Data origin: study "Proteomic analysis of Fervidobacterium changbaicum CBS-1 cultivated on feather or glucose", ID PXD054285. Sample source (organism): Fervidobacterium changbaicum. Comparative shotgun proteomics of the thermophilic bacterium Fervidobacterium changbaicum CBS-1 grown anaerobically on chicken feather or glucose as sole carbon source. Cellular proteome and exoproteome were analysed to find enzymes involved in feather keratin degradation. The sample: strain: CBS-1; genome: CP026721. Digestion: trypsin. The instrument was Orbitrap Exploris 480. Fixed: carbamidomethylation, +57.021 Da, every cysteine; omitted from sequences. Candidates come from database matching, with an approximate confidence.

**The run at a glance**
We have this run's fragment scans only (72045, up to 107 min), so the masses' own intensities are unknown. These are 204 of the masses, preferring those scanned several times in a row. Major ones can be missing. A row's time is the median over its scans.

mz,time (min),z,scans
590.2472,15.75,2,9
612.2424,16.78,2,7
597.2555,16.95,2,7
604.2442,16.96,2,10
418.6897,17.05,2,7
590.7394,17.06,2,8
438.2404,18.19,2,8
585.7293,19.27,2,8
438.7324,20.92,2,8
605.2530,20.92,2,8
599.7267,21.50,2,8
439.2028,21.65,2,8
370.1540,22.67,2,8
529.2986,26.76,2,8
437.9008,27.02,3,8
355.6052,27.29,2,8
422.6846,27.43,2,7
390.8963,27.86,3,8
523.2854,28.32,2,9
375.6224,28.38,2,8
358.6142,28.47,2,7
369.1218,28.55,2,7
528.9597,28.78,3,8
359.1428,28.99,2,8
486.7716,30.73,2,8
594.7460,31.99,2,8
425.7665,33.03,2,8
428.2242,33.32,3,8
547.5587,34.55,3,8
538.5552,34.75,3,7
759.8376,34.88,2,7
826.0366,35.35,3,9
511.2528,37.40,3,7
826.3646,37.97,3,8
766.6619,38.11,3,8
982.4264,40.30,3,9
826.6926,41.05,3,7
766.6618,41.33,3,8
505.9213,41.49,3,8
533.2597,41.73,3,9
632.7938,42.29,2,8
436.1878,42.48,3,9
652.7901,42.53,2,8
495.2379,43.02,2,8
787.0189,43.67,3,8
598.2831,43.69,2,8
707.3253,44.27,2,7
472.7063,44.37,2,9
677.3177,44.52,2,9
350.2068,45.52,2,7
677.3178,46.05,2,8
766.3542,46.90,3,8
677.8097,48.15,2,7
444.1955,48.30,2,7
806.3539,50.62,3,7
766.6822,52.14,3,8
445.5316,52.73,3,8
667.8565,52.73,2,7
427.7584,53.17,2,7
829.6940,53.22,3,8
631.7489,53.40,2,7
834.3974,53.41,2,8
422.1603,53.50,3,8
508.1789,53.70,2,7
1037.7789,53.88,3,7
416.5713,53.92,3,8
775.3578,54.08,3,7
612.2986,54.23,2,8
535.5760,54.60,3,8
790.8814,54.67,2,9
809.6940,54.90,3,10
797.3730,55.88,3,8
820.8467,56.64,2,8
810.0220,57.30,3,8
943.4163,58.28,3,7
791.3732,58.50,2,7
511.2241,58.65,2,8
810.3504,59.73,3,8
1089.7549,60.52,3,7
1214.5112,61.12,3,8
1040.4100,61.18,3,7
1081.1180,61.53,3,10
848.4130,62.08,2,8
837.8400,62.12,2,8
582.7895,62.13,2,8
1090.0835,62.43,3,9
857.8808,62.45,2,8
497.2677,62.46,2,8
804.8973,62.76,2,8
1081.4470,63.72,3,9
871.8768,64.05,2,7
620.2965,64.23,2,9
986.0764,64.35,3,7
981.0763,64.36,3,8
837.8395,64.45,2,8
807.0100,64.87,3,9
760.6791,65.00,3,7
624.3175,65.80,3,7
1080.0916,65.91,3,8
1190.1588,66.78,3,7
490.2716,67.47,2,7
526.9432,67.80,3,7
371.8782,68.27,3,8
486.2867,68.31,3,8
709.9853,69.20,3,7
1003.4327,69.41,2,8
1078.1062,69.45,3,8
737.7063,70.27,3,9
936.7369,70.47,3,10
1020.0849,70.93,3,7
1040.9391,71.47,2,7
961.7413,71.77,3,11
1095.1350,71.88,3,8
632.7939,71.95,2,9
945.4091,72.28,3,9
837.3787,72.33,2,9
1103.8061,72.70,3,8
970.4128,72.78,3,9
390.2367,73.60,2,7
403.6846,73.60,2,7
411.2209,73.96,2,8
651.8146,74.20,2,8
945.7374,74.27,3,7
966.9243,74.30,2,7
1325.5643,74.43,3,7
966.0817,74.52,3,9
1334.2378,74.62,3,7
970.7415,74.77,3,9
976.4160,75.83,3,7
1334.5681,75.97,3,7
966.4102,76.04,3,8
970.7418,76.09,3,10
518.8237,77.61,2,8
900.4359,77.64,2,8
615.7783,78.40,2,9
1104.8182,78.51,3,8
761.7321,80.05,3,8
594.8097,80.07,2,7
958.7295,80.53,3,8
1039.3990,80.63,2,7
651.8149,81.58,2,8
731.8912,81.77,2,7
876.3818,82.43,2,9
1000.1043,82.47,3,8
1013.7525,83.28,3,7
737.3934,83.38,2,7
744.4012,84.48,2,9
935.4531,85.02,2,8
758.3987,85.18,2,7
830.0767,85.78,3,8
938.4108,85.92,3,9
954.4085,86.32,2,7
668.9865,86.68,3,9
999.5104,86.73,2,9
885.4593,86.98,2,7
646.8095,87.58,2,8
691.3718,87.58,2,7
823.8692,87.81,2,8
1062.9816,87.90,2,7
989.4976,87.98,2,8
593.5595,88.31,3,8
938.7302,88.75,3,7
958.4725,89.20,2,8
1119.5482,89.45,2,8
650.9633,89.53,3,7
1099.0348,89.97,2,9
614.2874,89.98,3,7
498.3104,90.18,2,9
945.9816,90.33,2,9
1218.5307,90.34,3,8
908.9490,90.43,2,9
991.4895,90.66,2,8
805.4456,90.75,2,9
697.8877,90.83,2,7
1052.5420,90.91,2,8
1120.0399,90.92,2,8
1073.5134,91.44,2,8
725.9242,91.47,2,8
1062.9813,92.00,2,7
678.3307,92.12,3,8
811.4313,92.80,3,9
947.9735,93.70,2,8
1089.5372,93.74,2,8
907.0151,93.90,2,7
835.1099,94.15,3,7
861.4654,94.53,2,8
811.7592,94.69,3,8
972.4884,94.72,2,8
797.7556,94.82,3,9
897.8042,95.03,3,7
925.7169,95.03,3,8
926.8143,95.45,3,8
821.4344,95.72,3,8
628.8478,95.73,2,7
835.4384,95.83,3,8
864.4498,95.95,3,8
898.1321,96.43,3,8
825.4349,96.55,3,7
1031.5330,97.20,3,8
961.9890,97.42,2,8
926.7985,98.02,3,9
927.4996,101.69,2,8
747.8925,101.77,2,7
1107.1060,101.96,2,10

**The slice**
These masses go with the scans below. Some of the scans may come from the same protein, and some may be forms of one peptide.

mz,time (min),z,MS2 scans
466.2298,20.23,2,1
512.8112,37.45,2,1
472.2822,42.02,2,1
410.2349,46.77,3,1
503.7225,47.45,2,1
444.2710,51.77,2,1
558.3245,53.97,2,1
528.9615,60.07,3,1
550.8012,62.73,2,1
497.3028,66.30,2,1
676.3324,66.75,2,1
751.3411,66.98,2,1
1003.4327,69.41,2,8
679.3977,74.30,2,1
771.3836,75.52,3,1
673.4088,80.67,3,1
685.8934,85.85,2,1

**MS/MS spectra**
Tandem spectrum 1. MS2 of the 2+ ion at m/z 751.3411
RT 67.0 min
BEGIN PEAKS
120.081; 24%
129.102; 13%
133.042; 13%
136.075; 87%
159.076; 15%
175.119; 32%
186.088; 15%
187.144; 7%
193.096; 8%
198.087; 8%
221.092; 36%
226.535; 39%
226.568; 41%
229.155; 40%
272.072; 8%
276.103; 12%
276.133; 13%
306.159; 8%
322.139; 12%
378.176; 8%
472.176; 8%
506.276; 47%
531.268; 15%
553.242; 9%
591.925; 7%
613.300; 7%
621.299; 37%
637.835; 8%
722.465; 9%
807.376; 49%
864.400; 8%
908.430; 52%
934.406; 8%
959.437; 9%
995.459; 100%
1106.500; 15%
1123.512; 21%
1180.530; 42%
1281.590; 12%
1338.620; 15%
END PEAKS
Putative peptide: YGTGQSTWDSIMR, very high
Labelled peaks:
BEGIN PEAKS
120.081; 24% <?>
129.102; 13% <?>
133.042; 13% <?>
136.075; 87% <immonium Y>
159.076; 15% <int. GT>
175.119; 32% <y1>
186.088; 15% <int. GQ>
187.144; 7% <?>
193.096; 8% <a2>
198.087; 8% <?>
221.092; 36% <b2>
226.535; 39% <?>
226.568; 41% <?>
229.155; 40% <?>
272.072; 8% <?>
276.103; 12% <?>
276.133; 13% <?>
306.159; 8% <y2>
322.139; 12% <b3>
378.176; 8% <?>
472.176; 8% <?>
506.276; 47% <y4>
531.268; 15% <?>
553.242; 9% <?>
591.925; 7% <?>
613.300; 7% <?>
621.299; 37% <y5>
637.835; 8% <?>
722.465; 9% <?>
807.376; 49% <y6>
864.400; 8% <?>
908.430; 52% <y7>
934.406; 8% <?>
959.437; 9% <?>
995.459; 100% <y8>
1106.500; 15% <y9-NH3>
1123.512; 21% <y9>
1180.530; 42% <y10>
1281.590; 12% <y11>
1338.620; 15% <y12>
END PEAKS

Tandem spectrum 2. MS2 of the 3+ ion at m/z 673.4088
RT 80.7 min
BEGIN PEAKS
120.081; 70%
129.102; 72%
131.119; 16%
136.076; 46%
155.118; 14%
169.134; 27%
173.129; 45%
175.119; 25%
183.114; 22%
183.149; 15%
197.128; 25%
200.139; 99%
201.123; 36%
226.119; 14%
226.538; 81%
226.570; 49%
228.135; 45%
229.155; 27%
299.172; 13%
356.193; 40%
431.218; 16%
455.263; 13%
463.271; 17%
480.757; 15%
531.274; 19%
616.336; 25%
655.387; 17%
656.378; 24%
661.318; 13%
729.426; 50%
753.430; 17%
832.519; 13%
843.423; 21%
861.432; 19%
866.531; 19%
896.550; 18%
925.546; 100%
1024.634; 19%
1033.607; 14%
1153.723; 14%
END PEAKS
Putative peptide: NLQVQGILKVPVIAVNNAK, high
Labelled peaks:
BEGIN PEAKS
120.081; 70% <?>
129.102; 72% <y1-H2O>
131.119; 16% <?>
136.076; 46% <?>
155.118; 14% <?>
169.134; 27% <?>
173.129; 45% <?>
175.119; 25% <?>
183.114; 22% <?>
183.149; 15% <?>
197.128; 25% <?>
200.139; 99% <a2>
201.123; 36% <y2-NH3>
226.119; 14% <?>
226.538; 81% <?>
226.570; 49% <?>
228.135; 45% <b2>
229.155; 27% <?>
299.172; 13% <int. QGI>
356.193; 40% <b3>
431.218; 16% <?>
455.263; 13% <b4>
463.271; 17% <y9^2+>
480.757; 15% <?>
531.274; 19% <?>
616.336; 25% <y6>
655.387; 17% <?>
656.378; 24% <?>
661.318; 13% <?>
729.426; 50% <y7>
753.430; 17% <b7>
832.519; 13% <?>
843.423; 21% <?>
861.432; 19% <?>
866.531; 19% <?>
896.550; 18% <?>
925.546; 100% <y9>
1024.634; 19% <?>
1033.607; 14% <?>
1153.723; 14% <?>
END PEAKS

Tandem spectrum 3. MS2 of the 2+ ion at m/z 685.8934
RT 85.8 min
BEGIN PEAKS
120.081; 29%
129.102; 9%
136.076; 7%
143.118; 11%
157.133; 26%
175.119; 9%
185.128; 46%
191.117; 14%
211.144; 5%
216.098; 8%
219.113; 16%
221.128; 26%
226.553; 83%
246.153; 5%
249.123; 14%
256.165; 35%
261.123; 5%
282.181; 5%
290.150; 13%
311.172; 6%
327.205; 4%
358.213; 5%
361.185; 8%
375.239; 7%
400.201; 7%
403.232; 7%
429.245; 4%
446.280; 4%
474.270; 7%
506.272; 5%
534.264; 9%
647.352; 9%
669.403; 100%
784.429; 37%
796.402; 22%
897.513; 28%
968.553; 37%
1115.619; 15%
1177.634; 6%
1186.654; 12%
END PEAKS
Putative peptide: ALAFAIDPNVIAR, very high
Labelled peaks:
BEGIN PEAKS
120.081; 29% <immonium F>
129.102; 9% <?>
136.076; 7% <?>
143.118; 11% <?>
157.133; 26% <a2>
175.119; 9% <y1>
185.128; 46% <b2>
191.117; 14% <int. AF-CO>
211.144; 5% <?>
216.098; 8% <?>
219.113; 16% <int. AF>
221.128; 26% <?>
226.553; 83% <?>
246.153; 5% <y2>
249.123; 14% <?>
256.165; 35% <b3>
261.123; 5% <?>
282.181; 5% <?>
290.150; 13% <int. AFA>
311.172; 6% <int. PNV>
327.205; 4% <int. NVI>
358.213; 5% <?>
361.185; 8% <?>
375.239; 7% <a4>
400.201; 7% <?>
403.232; 7% <b4>
429.245; 4% <?>
446.280; 4% <?>
474.270; 7% <b5>
506.272; 5% <?>
534.264; 9% <?>
647.352; 9% <?>
669.403; 100% <y6>
784.429; 37% <y7>
796.402; 22% <?>
897.513; 28% <y8>
968.553; 37% <y9>
1115.619; 15% <y10>
1177.634; 6% <?>
1186.654; 12% <y11>
END PEAKS

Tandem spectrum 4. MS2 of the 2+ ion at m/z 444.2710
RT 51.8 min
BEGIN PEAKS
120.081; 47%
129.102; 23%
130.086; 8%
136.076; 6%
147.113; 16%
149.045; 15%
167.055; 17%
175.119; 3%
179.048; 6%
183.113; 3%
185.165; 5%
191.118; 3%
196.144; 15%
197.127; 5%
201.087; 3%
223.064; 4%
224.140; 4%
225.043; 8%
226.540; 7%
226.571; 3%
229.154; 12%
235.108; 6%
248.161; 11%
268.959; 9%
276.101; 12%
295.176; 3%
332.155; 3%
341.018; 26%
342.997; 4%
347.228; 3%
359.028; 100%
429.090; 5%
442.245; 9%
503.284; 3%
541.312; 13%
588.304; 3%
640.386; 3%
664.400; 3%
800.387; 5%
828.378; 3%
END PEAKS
Putative peptide: no confident match

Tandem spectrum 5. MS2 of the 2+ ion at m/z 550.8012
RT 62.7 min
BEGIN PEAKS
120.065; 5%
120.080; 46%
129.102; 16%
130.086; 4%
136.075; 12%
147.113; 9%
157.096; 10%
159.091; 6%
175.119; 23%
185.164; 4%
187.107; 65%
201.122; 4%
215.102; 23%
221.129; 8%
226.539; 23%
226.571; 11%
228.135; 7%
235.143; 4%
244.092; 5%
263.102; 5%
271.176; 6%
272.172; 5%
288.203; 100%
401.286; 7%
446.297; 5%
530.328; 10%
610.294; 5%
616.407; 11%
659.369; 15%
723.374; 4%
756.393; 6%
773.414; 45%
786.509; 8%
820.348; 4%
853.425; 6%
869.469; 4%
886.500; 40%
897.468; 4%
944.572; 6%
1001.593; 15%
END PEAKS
Putative peptide: DVLNEEIIR, very high
Labelled peaks:
BEGIN PEAKS
120.065; 5% <?>
120.080; 46% <?>
129.102; 16% <?>
130.086; 4% <?>
136.075; 12% <?>
147.113; 9% <?>
157.096; 10% <?>
159.091; 6% <?>
175.119; 23% <y1>
185.164; 4% <?>
187.107; 65% <a2>
201.122; 4% <?>
215.102; 23% <b2>
221.129; 8% <?>
226.539; 23% <?>
226.571; 11% <?>
228.135; 7% <int. LN>
235.143; 4% <?>
244.092; 5% <int. NE>
263.102; 5% <?>
271.176; 6% <y2-NH3>
272.172; 5% <?>
288.203; 100% <y2>
401.286; 7% <y3>
446.297; 5% <?>
530.328; 10% <y4>
610.294; 5% <?>
616.407; 11% <?>
659.369; 15% <y5>
723.374; 4% <?>
756.393; 6% <y6-NH3>
773.414; 45% <y6>
786.509; 8% <?>
820.348; 4% <?>
853.425; 6% <?>
869.469; 4% <y7-NH3>
886.500; 40% <y7>
897.468; 4% <?>
944.572; 6% <?>
1001.593; 15% <?>
END PEAKS
Apparently also in the isolation window: VGGTGLGLSIVK (2+, m/z 550.84): 147.113: y1; 157.096: b2; 446.297: y4; 786.509: y8; 944.572: y10; 1001.593: y11

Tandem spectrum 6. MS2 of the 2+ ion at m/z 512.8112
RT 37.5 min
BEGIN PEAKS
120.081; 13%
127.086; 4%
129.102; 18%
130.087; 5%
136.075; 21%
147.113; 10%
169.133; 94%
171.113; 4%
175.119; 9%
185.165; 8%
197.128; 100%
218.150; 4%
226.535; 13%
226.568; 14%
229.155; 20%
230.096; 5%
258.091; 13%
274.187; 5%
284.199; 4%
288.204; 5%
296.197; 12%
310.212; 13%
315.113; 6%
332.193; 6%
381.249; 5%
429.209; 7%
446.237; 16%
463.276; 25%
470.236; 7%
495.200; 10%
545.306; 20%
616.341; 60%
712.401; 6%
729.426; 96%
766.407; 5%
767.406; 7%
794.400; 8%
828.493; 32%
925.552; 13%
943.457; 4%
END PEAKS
Relative to scan 2, the neutral mass is about 993.60 Da lighter. Recurring here: that scan's y6, y7, y9 and y9^2+.
Putative peptide: VPVIAVNNAK, very high
Labelled peaks:
BEGIN PEAKS
120.081; 13% <?>
127.086; 4% <?>
129.102; 18% <y1-H2O>
130.087; 5% <y1-NH3>
136.075; 21% <?>
147.113; 10% <y1>
169.133; 94% <a2>
171.113; 4% <int. AV>
175.119; 9% <?>
185.165; 8% <?>
197.128; 100% <b2>
218.150; 4% <y2>
226.535; 13% <?>
226.568; 14% <?>
229.155; 20% <?>
230.096; 5% <?>
258.091; 13% <?>
274.187; 5% <?>
284.199; 4% <int. VIA>
288.204; 5% <?>
296.197; 12% <b3>
310.212; 13% <int. PVI>
315.113; 6% <?>
332.193; 6% <y3>
381.249; 5% <int. PVIA>
429.209; 7% <y4-NH3>
446.237; 16% <y4>
463.276; 25% <y9^2+>
470.236; 7% <?>
495.200; 10% <?>
545.306; 20% <y5>
616.341; 60% <y6>
712.401; 6% <y7-NH3>
729.426; 96% <y7>
766.407; 5% <?>
767.406; 7% <?>
794.400; 8% <?>
828.493; 32% <y8>
925.552; 13% <y9>
943.457; 4% <?>
END PEAKS

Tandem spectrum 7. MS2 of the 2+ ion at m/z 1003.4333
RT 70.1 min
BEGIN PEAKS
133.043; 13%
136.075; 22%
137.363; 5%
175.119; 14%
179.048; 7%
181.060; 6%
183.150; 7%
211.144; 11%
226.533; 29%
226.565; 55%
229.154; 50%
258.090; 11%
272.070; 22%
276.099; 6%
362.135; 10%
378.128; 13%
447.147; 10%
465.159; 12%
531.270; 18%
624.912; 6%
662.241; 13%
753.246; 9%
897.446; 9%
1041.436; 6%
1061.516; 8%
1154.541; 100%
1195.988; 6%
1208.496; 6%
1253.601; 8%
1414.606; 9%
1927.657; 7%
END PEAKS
Putative peptide: none found

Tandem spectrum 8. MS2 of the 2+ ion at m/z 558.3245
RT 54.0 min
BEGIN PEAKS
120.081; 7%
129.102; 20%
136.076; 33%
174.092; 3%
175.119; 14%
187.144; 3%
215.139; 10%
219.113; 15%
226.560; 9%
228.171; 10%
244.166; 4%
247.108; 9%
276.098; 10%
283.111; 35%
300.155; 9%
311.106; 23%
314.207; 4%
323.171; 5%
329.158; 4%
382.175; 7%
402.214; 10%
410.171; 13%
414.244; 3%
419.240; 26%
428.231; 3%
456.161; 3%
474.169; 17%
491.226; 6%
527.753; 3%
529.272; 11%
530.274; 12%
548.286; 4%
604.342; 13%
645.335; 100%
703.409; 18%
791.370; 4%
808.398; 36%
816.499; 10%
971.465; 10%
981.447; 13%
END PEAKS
Putative peptide: ADIIVTATGVR, high
Labelled peaks:
BEGIN PEAKS
120.081; 7% <?>
129.102; 20% <?>
136.076; 33% <?>
174.092; 3% <?>
175.119; 14% <y1>
187.144; 3% <?>
215.139; 10% <?>
219.113; 15% <?>
226.560; 9% <?>
228.171; 10% <?>
244.166; 4% <?>
247.108; 9% <?>
276.098; 10% <?>
283.111; 35% <?>
300.155; 9% <b3>
311.106; 23% <?>
314.207; 4% <?>
323.171; 5% <?>
329.158; 4% <?>
382.175; 7% <?>
402.214; 10% <?>
410.171; 13% <?>
414.244; 3% <y4-H2O>
419.240; 26% <?>
428.231; 3% <?>
456.161; 3% <?>
474.169; 17% <?>
491.226; 6% <?>
527.753; 3% <?>
529.272; 11% <?>
530.274; 12% <?>
548.286; 4% <?>
604.342; 13% <y6>
645.335; 100% <?>
703.409; 18% <y7>
791.370; 4% <?>
808.398; 36% <?>
816.499; 10% <y8>
971.465; 10% <?>
981.447; 13% <?>
END PEAKS

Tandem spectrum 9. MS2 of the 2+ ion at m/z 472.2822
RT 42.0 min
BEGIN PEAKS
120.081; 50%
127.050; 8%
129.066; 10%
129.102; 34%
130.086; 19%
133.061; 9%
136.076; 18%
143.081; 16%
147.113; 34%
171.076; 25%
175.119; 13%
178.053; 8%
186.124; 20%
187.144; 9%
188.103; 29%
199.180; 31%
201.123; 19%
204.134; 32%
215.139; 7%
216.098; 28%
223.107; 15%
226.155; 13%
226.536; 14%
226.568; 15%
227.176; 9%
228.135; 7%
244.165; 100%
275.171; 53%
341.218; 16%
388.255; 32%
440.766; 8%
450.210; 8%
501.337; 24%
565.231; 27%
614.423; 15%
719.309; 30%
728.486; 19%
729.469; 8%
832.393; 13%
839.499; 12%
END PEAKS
Putative peptide: NTNLLIAGK, very high
Labelled peaks:
BEGIN PEAKS
120.081; 50% <?>
127.050; 8% <?>
129.066; 10% <?>
129.102; 34% <y1-H2O>
130.086; 19% <y1-NH3>
133.061; 9% <?>
136.076; 18% <?>
143.081; 16% <?>
147.113; 34% <y1>
171.076; 25% <?>
175.119; 13% <?>
178.053; 8% <?>
186.124; 20% <y2-H2O>
187.144; 9% <?>
188.103; 29% <a2>
199.180; 31% <?>
201.123; 19% <?>
204.134; 32% <y2>
215.139; 7% <?>
216.098; 28% <b2>
223.107; 15% <?>
226.155; 13% <?>
226.536; 14% <?>
226.568; 15% <?>
227.176; 9% <?>
228.135; 7% <?>
244.165; 100% <?>
275.171; 53% <y3>
341.218; 16% <int. NLL>
388.255; 32% <y4>
440.766; 8% <?>
450.210; 8% <?>
501.337; 24% <y5>
565.231; 27% <?>
614.423; 15% <y6>
719.309; 30% <?>
728.486; 19% <?>
729.469; 8% <?>
832.393; 13% <?>
839.499; 12% <?>
END PEAKS

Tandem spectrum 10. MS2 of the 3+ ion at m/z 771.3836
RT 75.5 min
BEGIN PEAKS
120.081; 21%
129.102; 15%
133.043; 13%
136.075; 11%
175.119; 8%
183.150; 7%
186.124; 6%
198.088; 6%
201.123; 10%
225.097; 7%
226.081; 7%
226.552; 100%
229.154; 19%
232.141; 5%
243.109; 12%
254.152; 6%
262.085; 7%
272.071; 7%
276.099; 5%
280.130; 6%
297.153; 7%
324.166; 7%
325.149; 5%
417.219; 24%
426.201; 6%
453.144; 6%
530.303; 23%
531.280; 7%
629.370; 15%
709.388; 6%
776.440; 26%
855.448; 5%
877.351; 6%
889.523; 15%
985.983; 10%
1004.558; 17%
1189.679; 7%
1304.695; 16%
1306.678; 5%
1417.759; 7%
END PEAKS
Putative peptide: QNVTCYEIDGKDIFVIGQGR, very high
Labelled peaks:
BEGIN PEAKS
120.081; 21% <immonium F>
129.102; 15% <?>
133.043; 13% <immonium C(cam)>
136.075; 11% <immonium Y>
175.119; 8% <y1>
183.150; 7% <?>
186.124; 6% <int. GK>
198.088; 6% <?>
201.123; 10% <int. VT>
225.097; 7% <b2-H2O>
226.081; 7% <b2-NH3>
226.552; 100% <?>
229.154; 19% <?>
232.141; 5% <y2>
243.109; 12% <b2>
254.152; 6% <?>
262.085; 7% <int. TC>
272.071; 7% <?>
276.099; 5% <?>
280.130; 6% <?>
297.153; 7% <?>
324.166; 7% <b3-H2O>
325.149; 5% <b3-NH3>
417.219; 24% <y4>
426.201; 6% <b4-NH3>
453.144; 6% <int. CYE>
530.303; 23% <y5>
531.280; 7% <?>
629.370; 15% <y6>
709.388; 6% <y13^2+>
776.440; 26% <y7>
855.448; 5% <y15^2+>
877.351; 6% <b7-H2O>
889.523; 15% <y8>
985.983; 10% <y17^2+>
1004.558; 17% <y9>
1189.679; 7% <y11>
1304.695; 16% <y12>
1306.678; 5% <?>
1417.759; 7% <y13>
END PEAKS

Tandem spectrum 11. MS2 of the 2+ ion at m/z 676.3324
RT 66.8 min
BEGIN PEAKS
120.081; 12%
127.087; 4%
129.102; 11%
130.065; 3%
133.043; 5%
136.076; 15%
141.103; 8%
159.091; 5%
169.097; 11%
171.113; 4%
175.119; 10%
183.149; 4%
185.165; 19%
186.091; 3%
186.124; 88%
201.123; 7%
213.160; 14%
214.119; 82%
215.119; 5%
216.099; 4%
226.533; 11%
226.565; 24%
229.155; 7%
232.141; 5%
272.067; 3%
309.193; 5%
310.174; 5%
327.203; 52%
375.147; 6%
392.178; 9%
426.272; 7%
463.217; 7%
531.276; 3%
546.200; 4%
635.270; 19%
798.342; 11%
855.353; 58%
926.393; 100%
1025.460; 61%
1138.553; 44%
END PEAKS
Putative peptide: NVLVAGYGWCGR, very high
Labelled peaks:
BEGIN PEAKS
120.081; 12% <?>
127.087; 4% <?>
129.102; 11% <?>
130.065; 3% <?>
133.043; 5% <immonium C(cam)>
136.076; 15% <immonium Y>
141.103; 8% <?>
159.091; 5% <immonium W>
169.097; 11% <?>
171.113; 4% <int. VA>
175.119; 10% <y1>
183.149; 4% <?>
185.165; 19% <int. VL-CO>
186.091; 3% <?>
186.124; 88% <a2>
201.123; 7% <?>
213.160; 14% <int. VL>
214.119; 82% <b2>
215.119; 5% <?>
216.099; 4% <?>
226.533; 11% <?>
226.565; 24% <?>
229.155; 7% <?>
232.141; 5% <y2>
272.067; 3% <?>
309.193; 5% <b3-H2O>
310.174; 5% <b3-NH3>
327.203; 52% <b3>
375.147; 6% <y3-NH3>
392.178; 9% <y3>
426.272; 7% <b4>
463.217; 7% <?>
531.276; 3% <?>
546.200; 4% <?>
635.270; 19% <y5>
798.342; 11% <y6>
855.353; 58% <y7>
926.393; 100% <y8>
1025.460; 61% <y9>
1138.553; 44% <y10>
END PEAKS

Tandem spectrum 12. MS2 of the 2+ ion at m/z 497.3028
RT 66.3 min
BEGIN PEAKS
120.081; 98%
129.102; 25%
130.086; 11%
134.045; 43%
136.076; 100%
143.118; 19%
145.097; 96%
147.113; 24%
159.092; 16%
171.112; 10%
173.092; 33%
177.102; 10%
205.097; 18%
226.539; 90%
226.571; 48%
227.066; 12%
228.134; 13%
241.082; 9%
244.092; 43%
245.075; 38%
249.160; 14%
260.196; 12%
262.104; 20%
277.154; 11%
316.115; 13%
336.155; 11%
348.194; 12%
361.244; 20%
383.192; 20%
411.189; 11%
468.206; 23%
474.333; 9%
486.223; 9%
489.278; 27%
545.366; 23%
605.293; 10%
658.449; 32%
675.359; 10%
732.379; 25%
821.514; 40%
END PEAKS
Putative peptide: TAYLAITLK, very high
Labelled peaks:
BEGIN PEAKS
120.081; 98% <?>
129.102; 25% <y1-H2O>
130.086; 11% <y1-NH3>
134.045; 43% <?>
136.076; 100% <immonium Y>
143.118; 19% <?>
145.097; 96% <a2>
147.113; 24% <y1>
159.092; 16% <?>
171.112; 10% <?>
173.092; 33% <b2>
177.102; 10% <?>
205.097; 18% <?>
226.539; 90% <?>
226.571; 48% <?>
227.066; 12% <?>
228.134; 13% <?>
241.082; 9% <?>
244.092; 43% <?>
245.075; 38% <?>
249.160; 14% <?>
260.196; 12% <y2>
262.104; 20% <?>
277.154; 11% <?>
316.115; 13% <?>
336.155; 11% <b3>
348.194; 12% <int. AYL>
361.244; 20% <y3>
383.192; 20% <?>
411.189; 11% <?>
468.206; 23% <?>
474.333; 9% <y4>
486.223; 9% <?>
489.278; 27% <?>
545.366; 23% <y5>
605.293; 10% <?>
658.449; 32% <y6>
675.359; 10% <?>
732.379; 25% <?>
821.514; 40% <y7>
END PEAKS

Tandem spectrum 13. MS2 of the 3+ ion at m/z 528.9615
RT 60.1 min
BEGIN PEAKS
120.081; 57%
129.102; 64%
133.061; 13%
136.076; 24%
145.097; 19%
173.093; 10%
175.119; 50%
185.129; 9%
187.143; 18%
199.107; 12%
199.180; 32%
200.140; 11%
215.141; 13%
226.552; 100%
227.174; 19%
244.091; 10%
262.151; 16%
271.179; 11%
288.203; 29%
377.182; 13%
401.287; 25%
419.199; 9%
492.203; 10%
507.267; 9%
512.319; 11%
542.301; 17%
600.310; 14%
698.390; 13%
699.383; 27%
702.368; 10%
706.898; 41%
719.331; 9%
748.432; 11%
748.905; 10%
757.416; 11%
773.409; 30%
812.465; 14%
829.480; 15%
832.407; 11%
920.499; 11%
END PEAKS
Compared with scan 5, this peptide measures about 484.27 Da heavier. The peaks in common include scan 5's y1, y2, y3 and y6. Shifted by that mass: scan 5's b2 to 699.383 (b7 here).
Putative peptide: ATGVRDVLNEEIIR, very high
Labelled peaks:
BEGIN PEAKS
120.081; 57% <?>
129.102; 64% <?>
133.061; 13% <?>
136.076; 24% <?>
145.097; 19% <a2>
173.093; 10% <b2>
175.119; 50% <y1>
185.129; 9% <?>
187.143; 18% <?>
199.107; 12% <?>
199.180; 32% <?>
200.140; 11% <?>
215.141; 13% <?>
226.552; 100% <?>
227.174; 19% <?>
244.091; 10% <?>
262.151; 16% <?>
271.179; 11% <y2-NH3>
288.203; 29% <y2>
377.182; 13% <?>
401.287; 25% <y3>
419.199; 9% <?>
492.203; 10% <?>
507.267; 9% <?>
512.319; 11% <y4-H2O>
542.301; 17% <?>
600.310; 14% <b6>
698.390; 13% <y12-NH3^2+>
699.383; 27% <b7>
702.368; 10% <?>
706.898; 41% <y12^2+>
719.331; 9% <?>
748.432; 11% <?>
748.905; 10% <y13-NH3^2+>
757.416; 11% <y13^2+>
773.409; 30% <y6>
812.465; 14% <b8>
829.480; 15% <?>
832.407; 11% <?>
920.499; 11% <?>
END PEAKS

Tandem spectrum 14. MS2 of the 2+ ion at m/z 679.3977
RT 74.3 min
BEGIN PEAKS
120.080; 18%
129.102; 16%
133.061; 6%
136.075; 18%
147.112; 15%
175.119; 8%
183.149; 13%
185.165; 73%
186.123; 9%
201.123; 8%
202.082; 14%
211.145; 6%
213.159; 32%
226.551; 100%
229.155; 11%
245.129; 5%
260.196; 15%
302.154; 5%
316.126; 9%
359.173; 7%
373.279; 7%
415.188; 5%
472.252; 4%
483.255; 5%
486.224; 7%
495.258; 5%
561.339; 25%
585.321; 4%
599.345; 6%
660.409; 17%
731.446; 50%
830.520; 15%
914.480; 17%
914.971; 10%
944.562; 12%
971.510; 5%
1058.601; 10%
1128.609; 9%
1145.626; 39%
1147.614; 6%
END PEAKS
Putative peptide: VLSNNVAVGMILK, very high
Labelled peaks:
BEGIN PEAKS
120.080; 18% <?>
129.102; 16% <y1-H2O>
133.061; 6% <?>
136.075; 18% <?>
147.112; 15% <y1>
175.119; 8% <?>
183.149; 13% <?>
185.165; 73% <a2>
186.123; 9% <?>
201.123; 8% <int. LS>
202.082; 14% <int. SN>
211.145; 6% <?>
213.159; 32% <b2>
226.551; 100% <?>
229.155; 11% <?>
245.129; 5% <?>
260.196; 15% <y2>
302.154; 5% <int. GMI>
316.126; 9% <int. SNN>
359.173; 7% <int. AVGM>
373.279; 7% <y3>
415.188; 5% <?>
472.252; 4% <?>
483.255; 5% <?>
486.224; 7% <?>
495.258; 5% <?>
561.339; 25% <y5>
585.321; 4% <?>
599.345; 6% <?>
660.409; 17% <y6>
731.446; 50% <y7>
830.520; 15% <y8>
914.480; 17% <?>
914.971; 10% <?>
944.562; 12% <y9>
971.510; 5% <?>
1058.601; 10% <y10>
1128.609; 9% <y11-NH3>
1145.626; 39% <y11>
1147.614; 6% <?>
END PEAKS

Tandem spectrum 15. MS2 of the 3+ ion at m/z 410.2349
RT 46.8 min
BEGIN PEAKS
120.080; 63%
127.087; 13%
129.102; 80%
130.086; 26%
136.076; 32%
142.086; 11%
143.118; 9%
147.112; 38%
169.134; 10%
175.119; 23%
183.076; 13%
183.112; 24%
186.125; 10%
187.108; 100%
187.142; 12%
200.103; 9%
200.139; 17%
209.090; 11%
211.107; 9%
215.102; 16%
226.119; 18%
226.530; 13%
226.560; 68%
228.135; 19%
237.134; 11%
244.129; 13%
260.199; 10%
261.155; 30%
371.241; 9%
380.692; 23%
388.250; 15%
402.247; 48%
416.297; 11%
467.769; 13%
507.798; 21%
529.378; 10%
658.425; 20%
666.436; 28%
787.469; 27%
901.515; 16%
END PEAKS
Against scan 5, this peptide measures about 128.10 Da heavier. Recurring here: scan 5's b2. Shifted by that mass: scan 5's y2 to 416.297 (y3 here), y3 to 529.378 (y4 here), y4 to 658.425 (y5 here), y5 to 787.469 (y6 here), y6 to 901.515 (y7 here).
Putative peptide: DVLNEEIIRK, very high
Labelled peaks:
BEGIN PEAKS
120.080; 63% <?>
127.087; 13% <?>
129.102; 80% <y1-H2O>
130.086; 26% <y1-NH3>
136.076; 32% <?>
142.086; 11% <?>
143.118; 9% <?>
147.112; 38% <y1>
169.134; 10% <?>
175.119; 23% <?>
183.076; 13% <?>
183.112; 24% <?>
186.125; 10% <?>
187.108; 100% <a2>
187.142; 12% <?>
200.103; 9% <?>
200.139; 17% <y3-NH3^2+>
209.090; 11% <?>
211.107; 9% <?>
215.102; 16% <b2>
226.119; 18% <?>
226.530; 13% <?>
226.560; 68% <?>
228.135; 19% <?>
237.134; 11% <?>
244.129; 13% <?>
260.199; 10% <?>
261.155; 30% <?>
371.241; 9% <?>
380.692; 23% <?>
388.250; 15% <?>
402.247; 48% <?>
416.297; 11% <y3>
467.769; 13% <?>
507.798; 21% <y8^2+>
529.378; 10% <y4>
658.425; 20% <y5>
666.436; 28% <?>
787.469; 27% <y6>
901.515; 16% <y7>
END PEAKS

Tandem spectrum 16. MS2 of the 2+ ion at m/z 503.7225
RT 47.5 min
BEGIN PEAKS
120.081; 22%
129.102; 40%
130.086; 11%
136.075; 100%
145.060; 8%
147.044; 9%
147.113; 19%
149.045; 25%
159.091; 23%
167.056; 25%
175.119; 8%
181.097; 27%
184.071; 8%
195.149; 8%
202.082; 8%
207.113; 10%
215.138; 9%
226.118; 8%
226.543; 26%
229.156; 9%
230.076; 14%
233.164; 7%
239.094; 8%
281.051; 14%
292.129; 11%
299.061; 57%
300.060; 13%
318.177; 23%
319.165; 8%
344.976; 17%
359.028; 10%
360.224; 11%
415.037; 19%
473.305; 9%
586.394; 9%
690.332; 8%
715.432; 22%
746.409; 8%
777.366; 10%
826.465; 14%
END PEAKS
Putative peptide: NDSWWGNK, very high
Labelled peaks:
BEGIN PEAKS
120.081; 22% <?>
129.102; 40% <y1-H2O>
130.086; 11% <y1-NH3>
136.075; 100% <?>
145.060; 8% <?>
147.044; 9% <?>
147.113; 19% <y1>
149.045; 25% <?>
159.091; 23% <immonium W>
167.056; 25% <?>
175.119; 8% <?>
181.097; 27% <?>
184.071; 8% <?>
195.149; 8% <?>
202.082; 8% <a2>
207.113; 10% <?>
215.138; 9% <?>
226.118; 8% <?>
226.543; 26% <?>
229.156; 9% <?>
230.076; 14% <b2>
233.164; 7% <?>
239.094; 8% <?>
281.051; 14% <?>
292.129; 11% <?>
299.061; 57% <?>
300.060; 13% <?>
318.177; 23% <y3>
319.165; 8% <?>
344.976; 17% <?>
359.028; 10% <?>
360.224; 11% <?>
415.037; 19% <?>
473.305; 9% <?>
586.394; 9% <?>
690.332; 8% <y5>
715.432; 22% <?>
746.409; 8% <?>
777.366; 10% <y6>
826.465; 14% <?>
END PEAKS

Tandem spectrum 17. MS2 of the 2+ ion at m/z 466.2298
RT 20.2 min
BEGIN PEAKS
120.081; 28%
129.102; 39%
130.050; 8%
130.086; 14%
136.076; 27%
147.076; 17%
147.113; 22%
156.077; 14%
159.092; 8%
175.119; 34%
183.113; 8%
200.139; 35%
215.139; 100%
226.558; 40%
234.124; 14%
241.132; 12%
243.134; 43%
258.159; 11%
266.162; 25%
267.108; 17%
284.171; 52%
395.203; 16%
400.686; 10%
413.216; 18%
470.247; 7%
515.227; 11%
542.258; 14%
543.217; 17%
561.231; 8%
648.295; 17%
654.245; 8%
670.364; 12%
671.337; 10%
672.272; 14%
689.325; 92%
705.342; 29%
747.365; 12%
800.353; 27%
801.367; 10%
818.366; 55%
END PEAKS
Putative peptide: IEFEEHK, very high
Labelled peaks:
BEGIN PEAKS
120.081; 28% <immonium F>
129.102; 39% <y1-H2O>
130.050; 8% <?>
130.086; 14% <y1-NH3>
136.076; 27% <?>
147.076; 17% <?>
147.113; 22% <y1>
156.077; 14% <?>
159.092; 8% <?>
175.119; 34% <?>
183.113; 8% <?>
200.139; 35% <?>
215.139; 100% <a2>
226.558; 40% <?>
234.124; 14% <?>
241.132; 12% <?>
243.134; 43% <b2>
258.159; 11% <?>
266.162; 25% <y2-H2O>
267.108; 17% <int. EH>
284.171; 52% <y2>
395.203; 16% <y3-H2O>
400.686; 10% <y6-H2O^2+>
413.216; 18% <y3>
470.247; 7% <?>
515.227; 11% <?>
542.258; 14% <y4>
543.217; 17% <int. FEEH>
561.231; 8% <?>
648.295; 17% <b5>
654.245; 8% <?>
670.364; 12% <?>
671.337; 10% <?>
672.272; 14% <?>
689.325; 92% <y5>
705.342; 29% <?>
747.365; 12% <?>
800.353; 27% <y6-H2O>
801.367; 10% <?>
818.366; 55% <y6>
END PEAKS

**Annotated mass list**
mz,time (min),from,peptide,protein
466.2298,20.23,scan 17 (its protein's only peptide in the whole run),IEFEEHK,Cation:proton antiporter (A0ABX5QSX6) (rests on one peptide)
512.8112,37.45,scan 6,VPVIAVNNAK,Adenosylhomocysteinase (A0ABX5QPY3)
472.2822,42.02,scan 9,NTNLLIAGK,Adenosylhomocysteinase (A0ABX5QPY3)
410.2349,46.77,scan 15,DVLNEEIIRK,Adenosylhomocysteinase (A0ABX5QPY3)
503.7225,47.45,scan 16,NDSWWGNK,ABC transporter substrate-binding protein (A0ABX5QSM1)
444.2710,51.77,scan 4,no label,-
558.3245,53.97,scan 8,ADIIVTATGVR,Adenosylhomocysteinase (A0ABX5QPY3)
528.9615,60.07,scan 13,ATGVRDVLNEEIIR,Adenosylhomocysteinase (A0ABX5QPY3)
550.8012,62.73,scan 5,DVLNEEIIR,Adenosylhomocysteinase (A0ABX5QPY3)
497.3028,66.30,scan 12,TAYLAITLK,Adenosylhomocysteinase (A0ABX5QPY3)
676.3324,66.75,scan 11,NVLVAGYGWCGR,Adenosylhomocysteinase (A0ABX5QPY3)
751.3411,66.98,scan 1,YGTGQSTWDSIMR,Adenosylhomocysteinase (A0ABX5QPY3)
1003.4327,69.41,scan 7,no label,-
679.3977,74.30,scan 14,VLSNNVAVGMILK,ABC transporter substrate-binding protein (A0ABX5QSM1)
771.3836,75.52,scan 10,QNVTCYEIDGKDIFVIGQGR,Adenosylhomocysteinase (A0ABX5QPY3)
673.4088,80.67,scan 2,NLQVQGILKVPVIAVNNAK,Adenosylhomocysteinase (A0ABX5QPY3)
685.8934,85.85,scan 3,ALAFAIDPNVIAR,ABC transporter substrate-binding protein (A0ABX5QSM1)

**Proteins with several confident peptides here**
- Scans 1, 2, 5, 6, 8, 9, 10, 11, 12, 13 and 15: 11 peptides of Adenosylhomocysteinase (CBS1_00885, A0ABX5QPY3). These scans cover residues 51-59, 154-172, 181-214, 257-277 and 311-330 of its 407 residues.
- Scans 3, 14 and 16: 3 peptides of ABC transporter substrate-binding protein (CBS1_06745, A0ABX5QSM1). These scans cover residues 207-214, 229-241 and 299-311 of its 559 residues.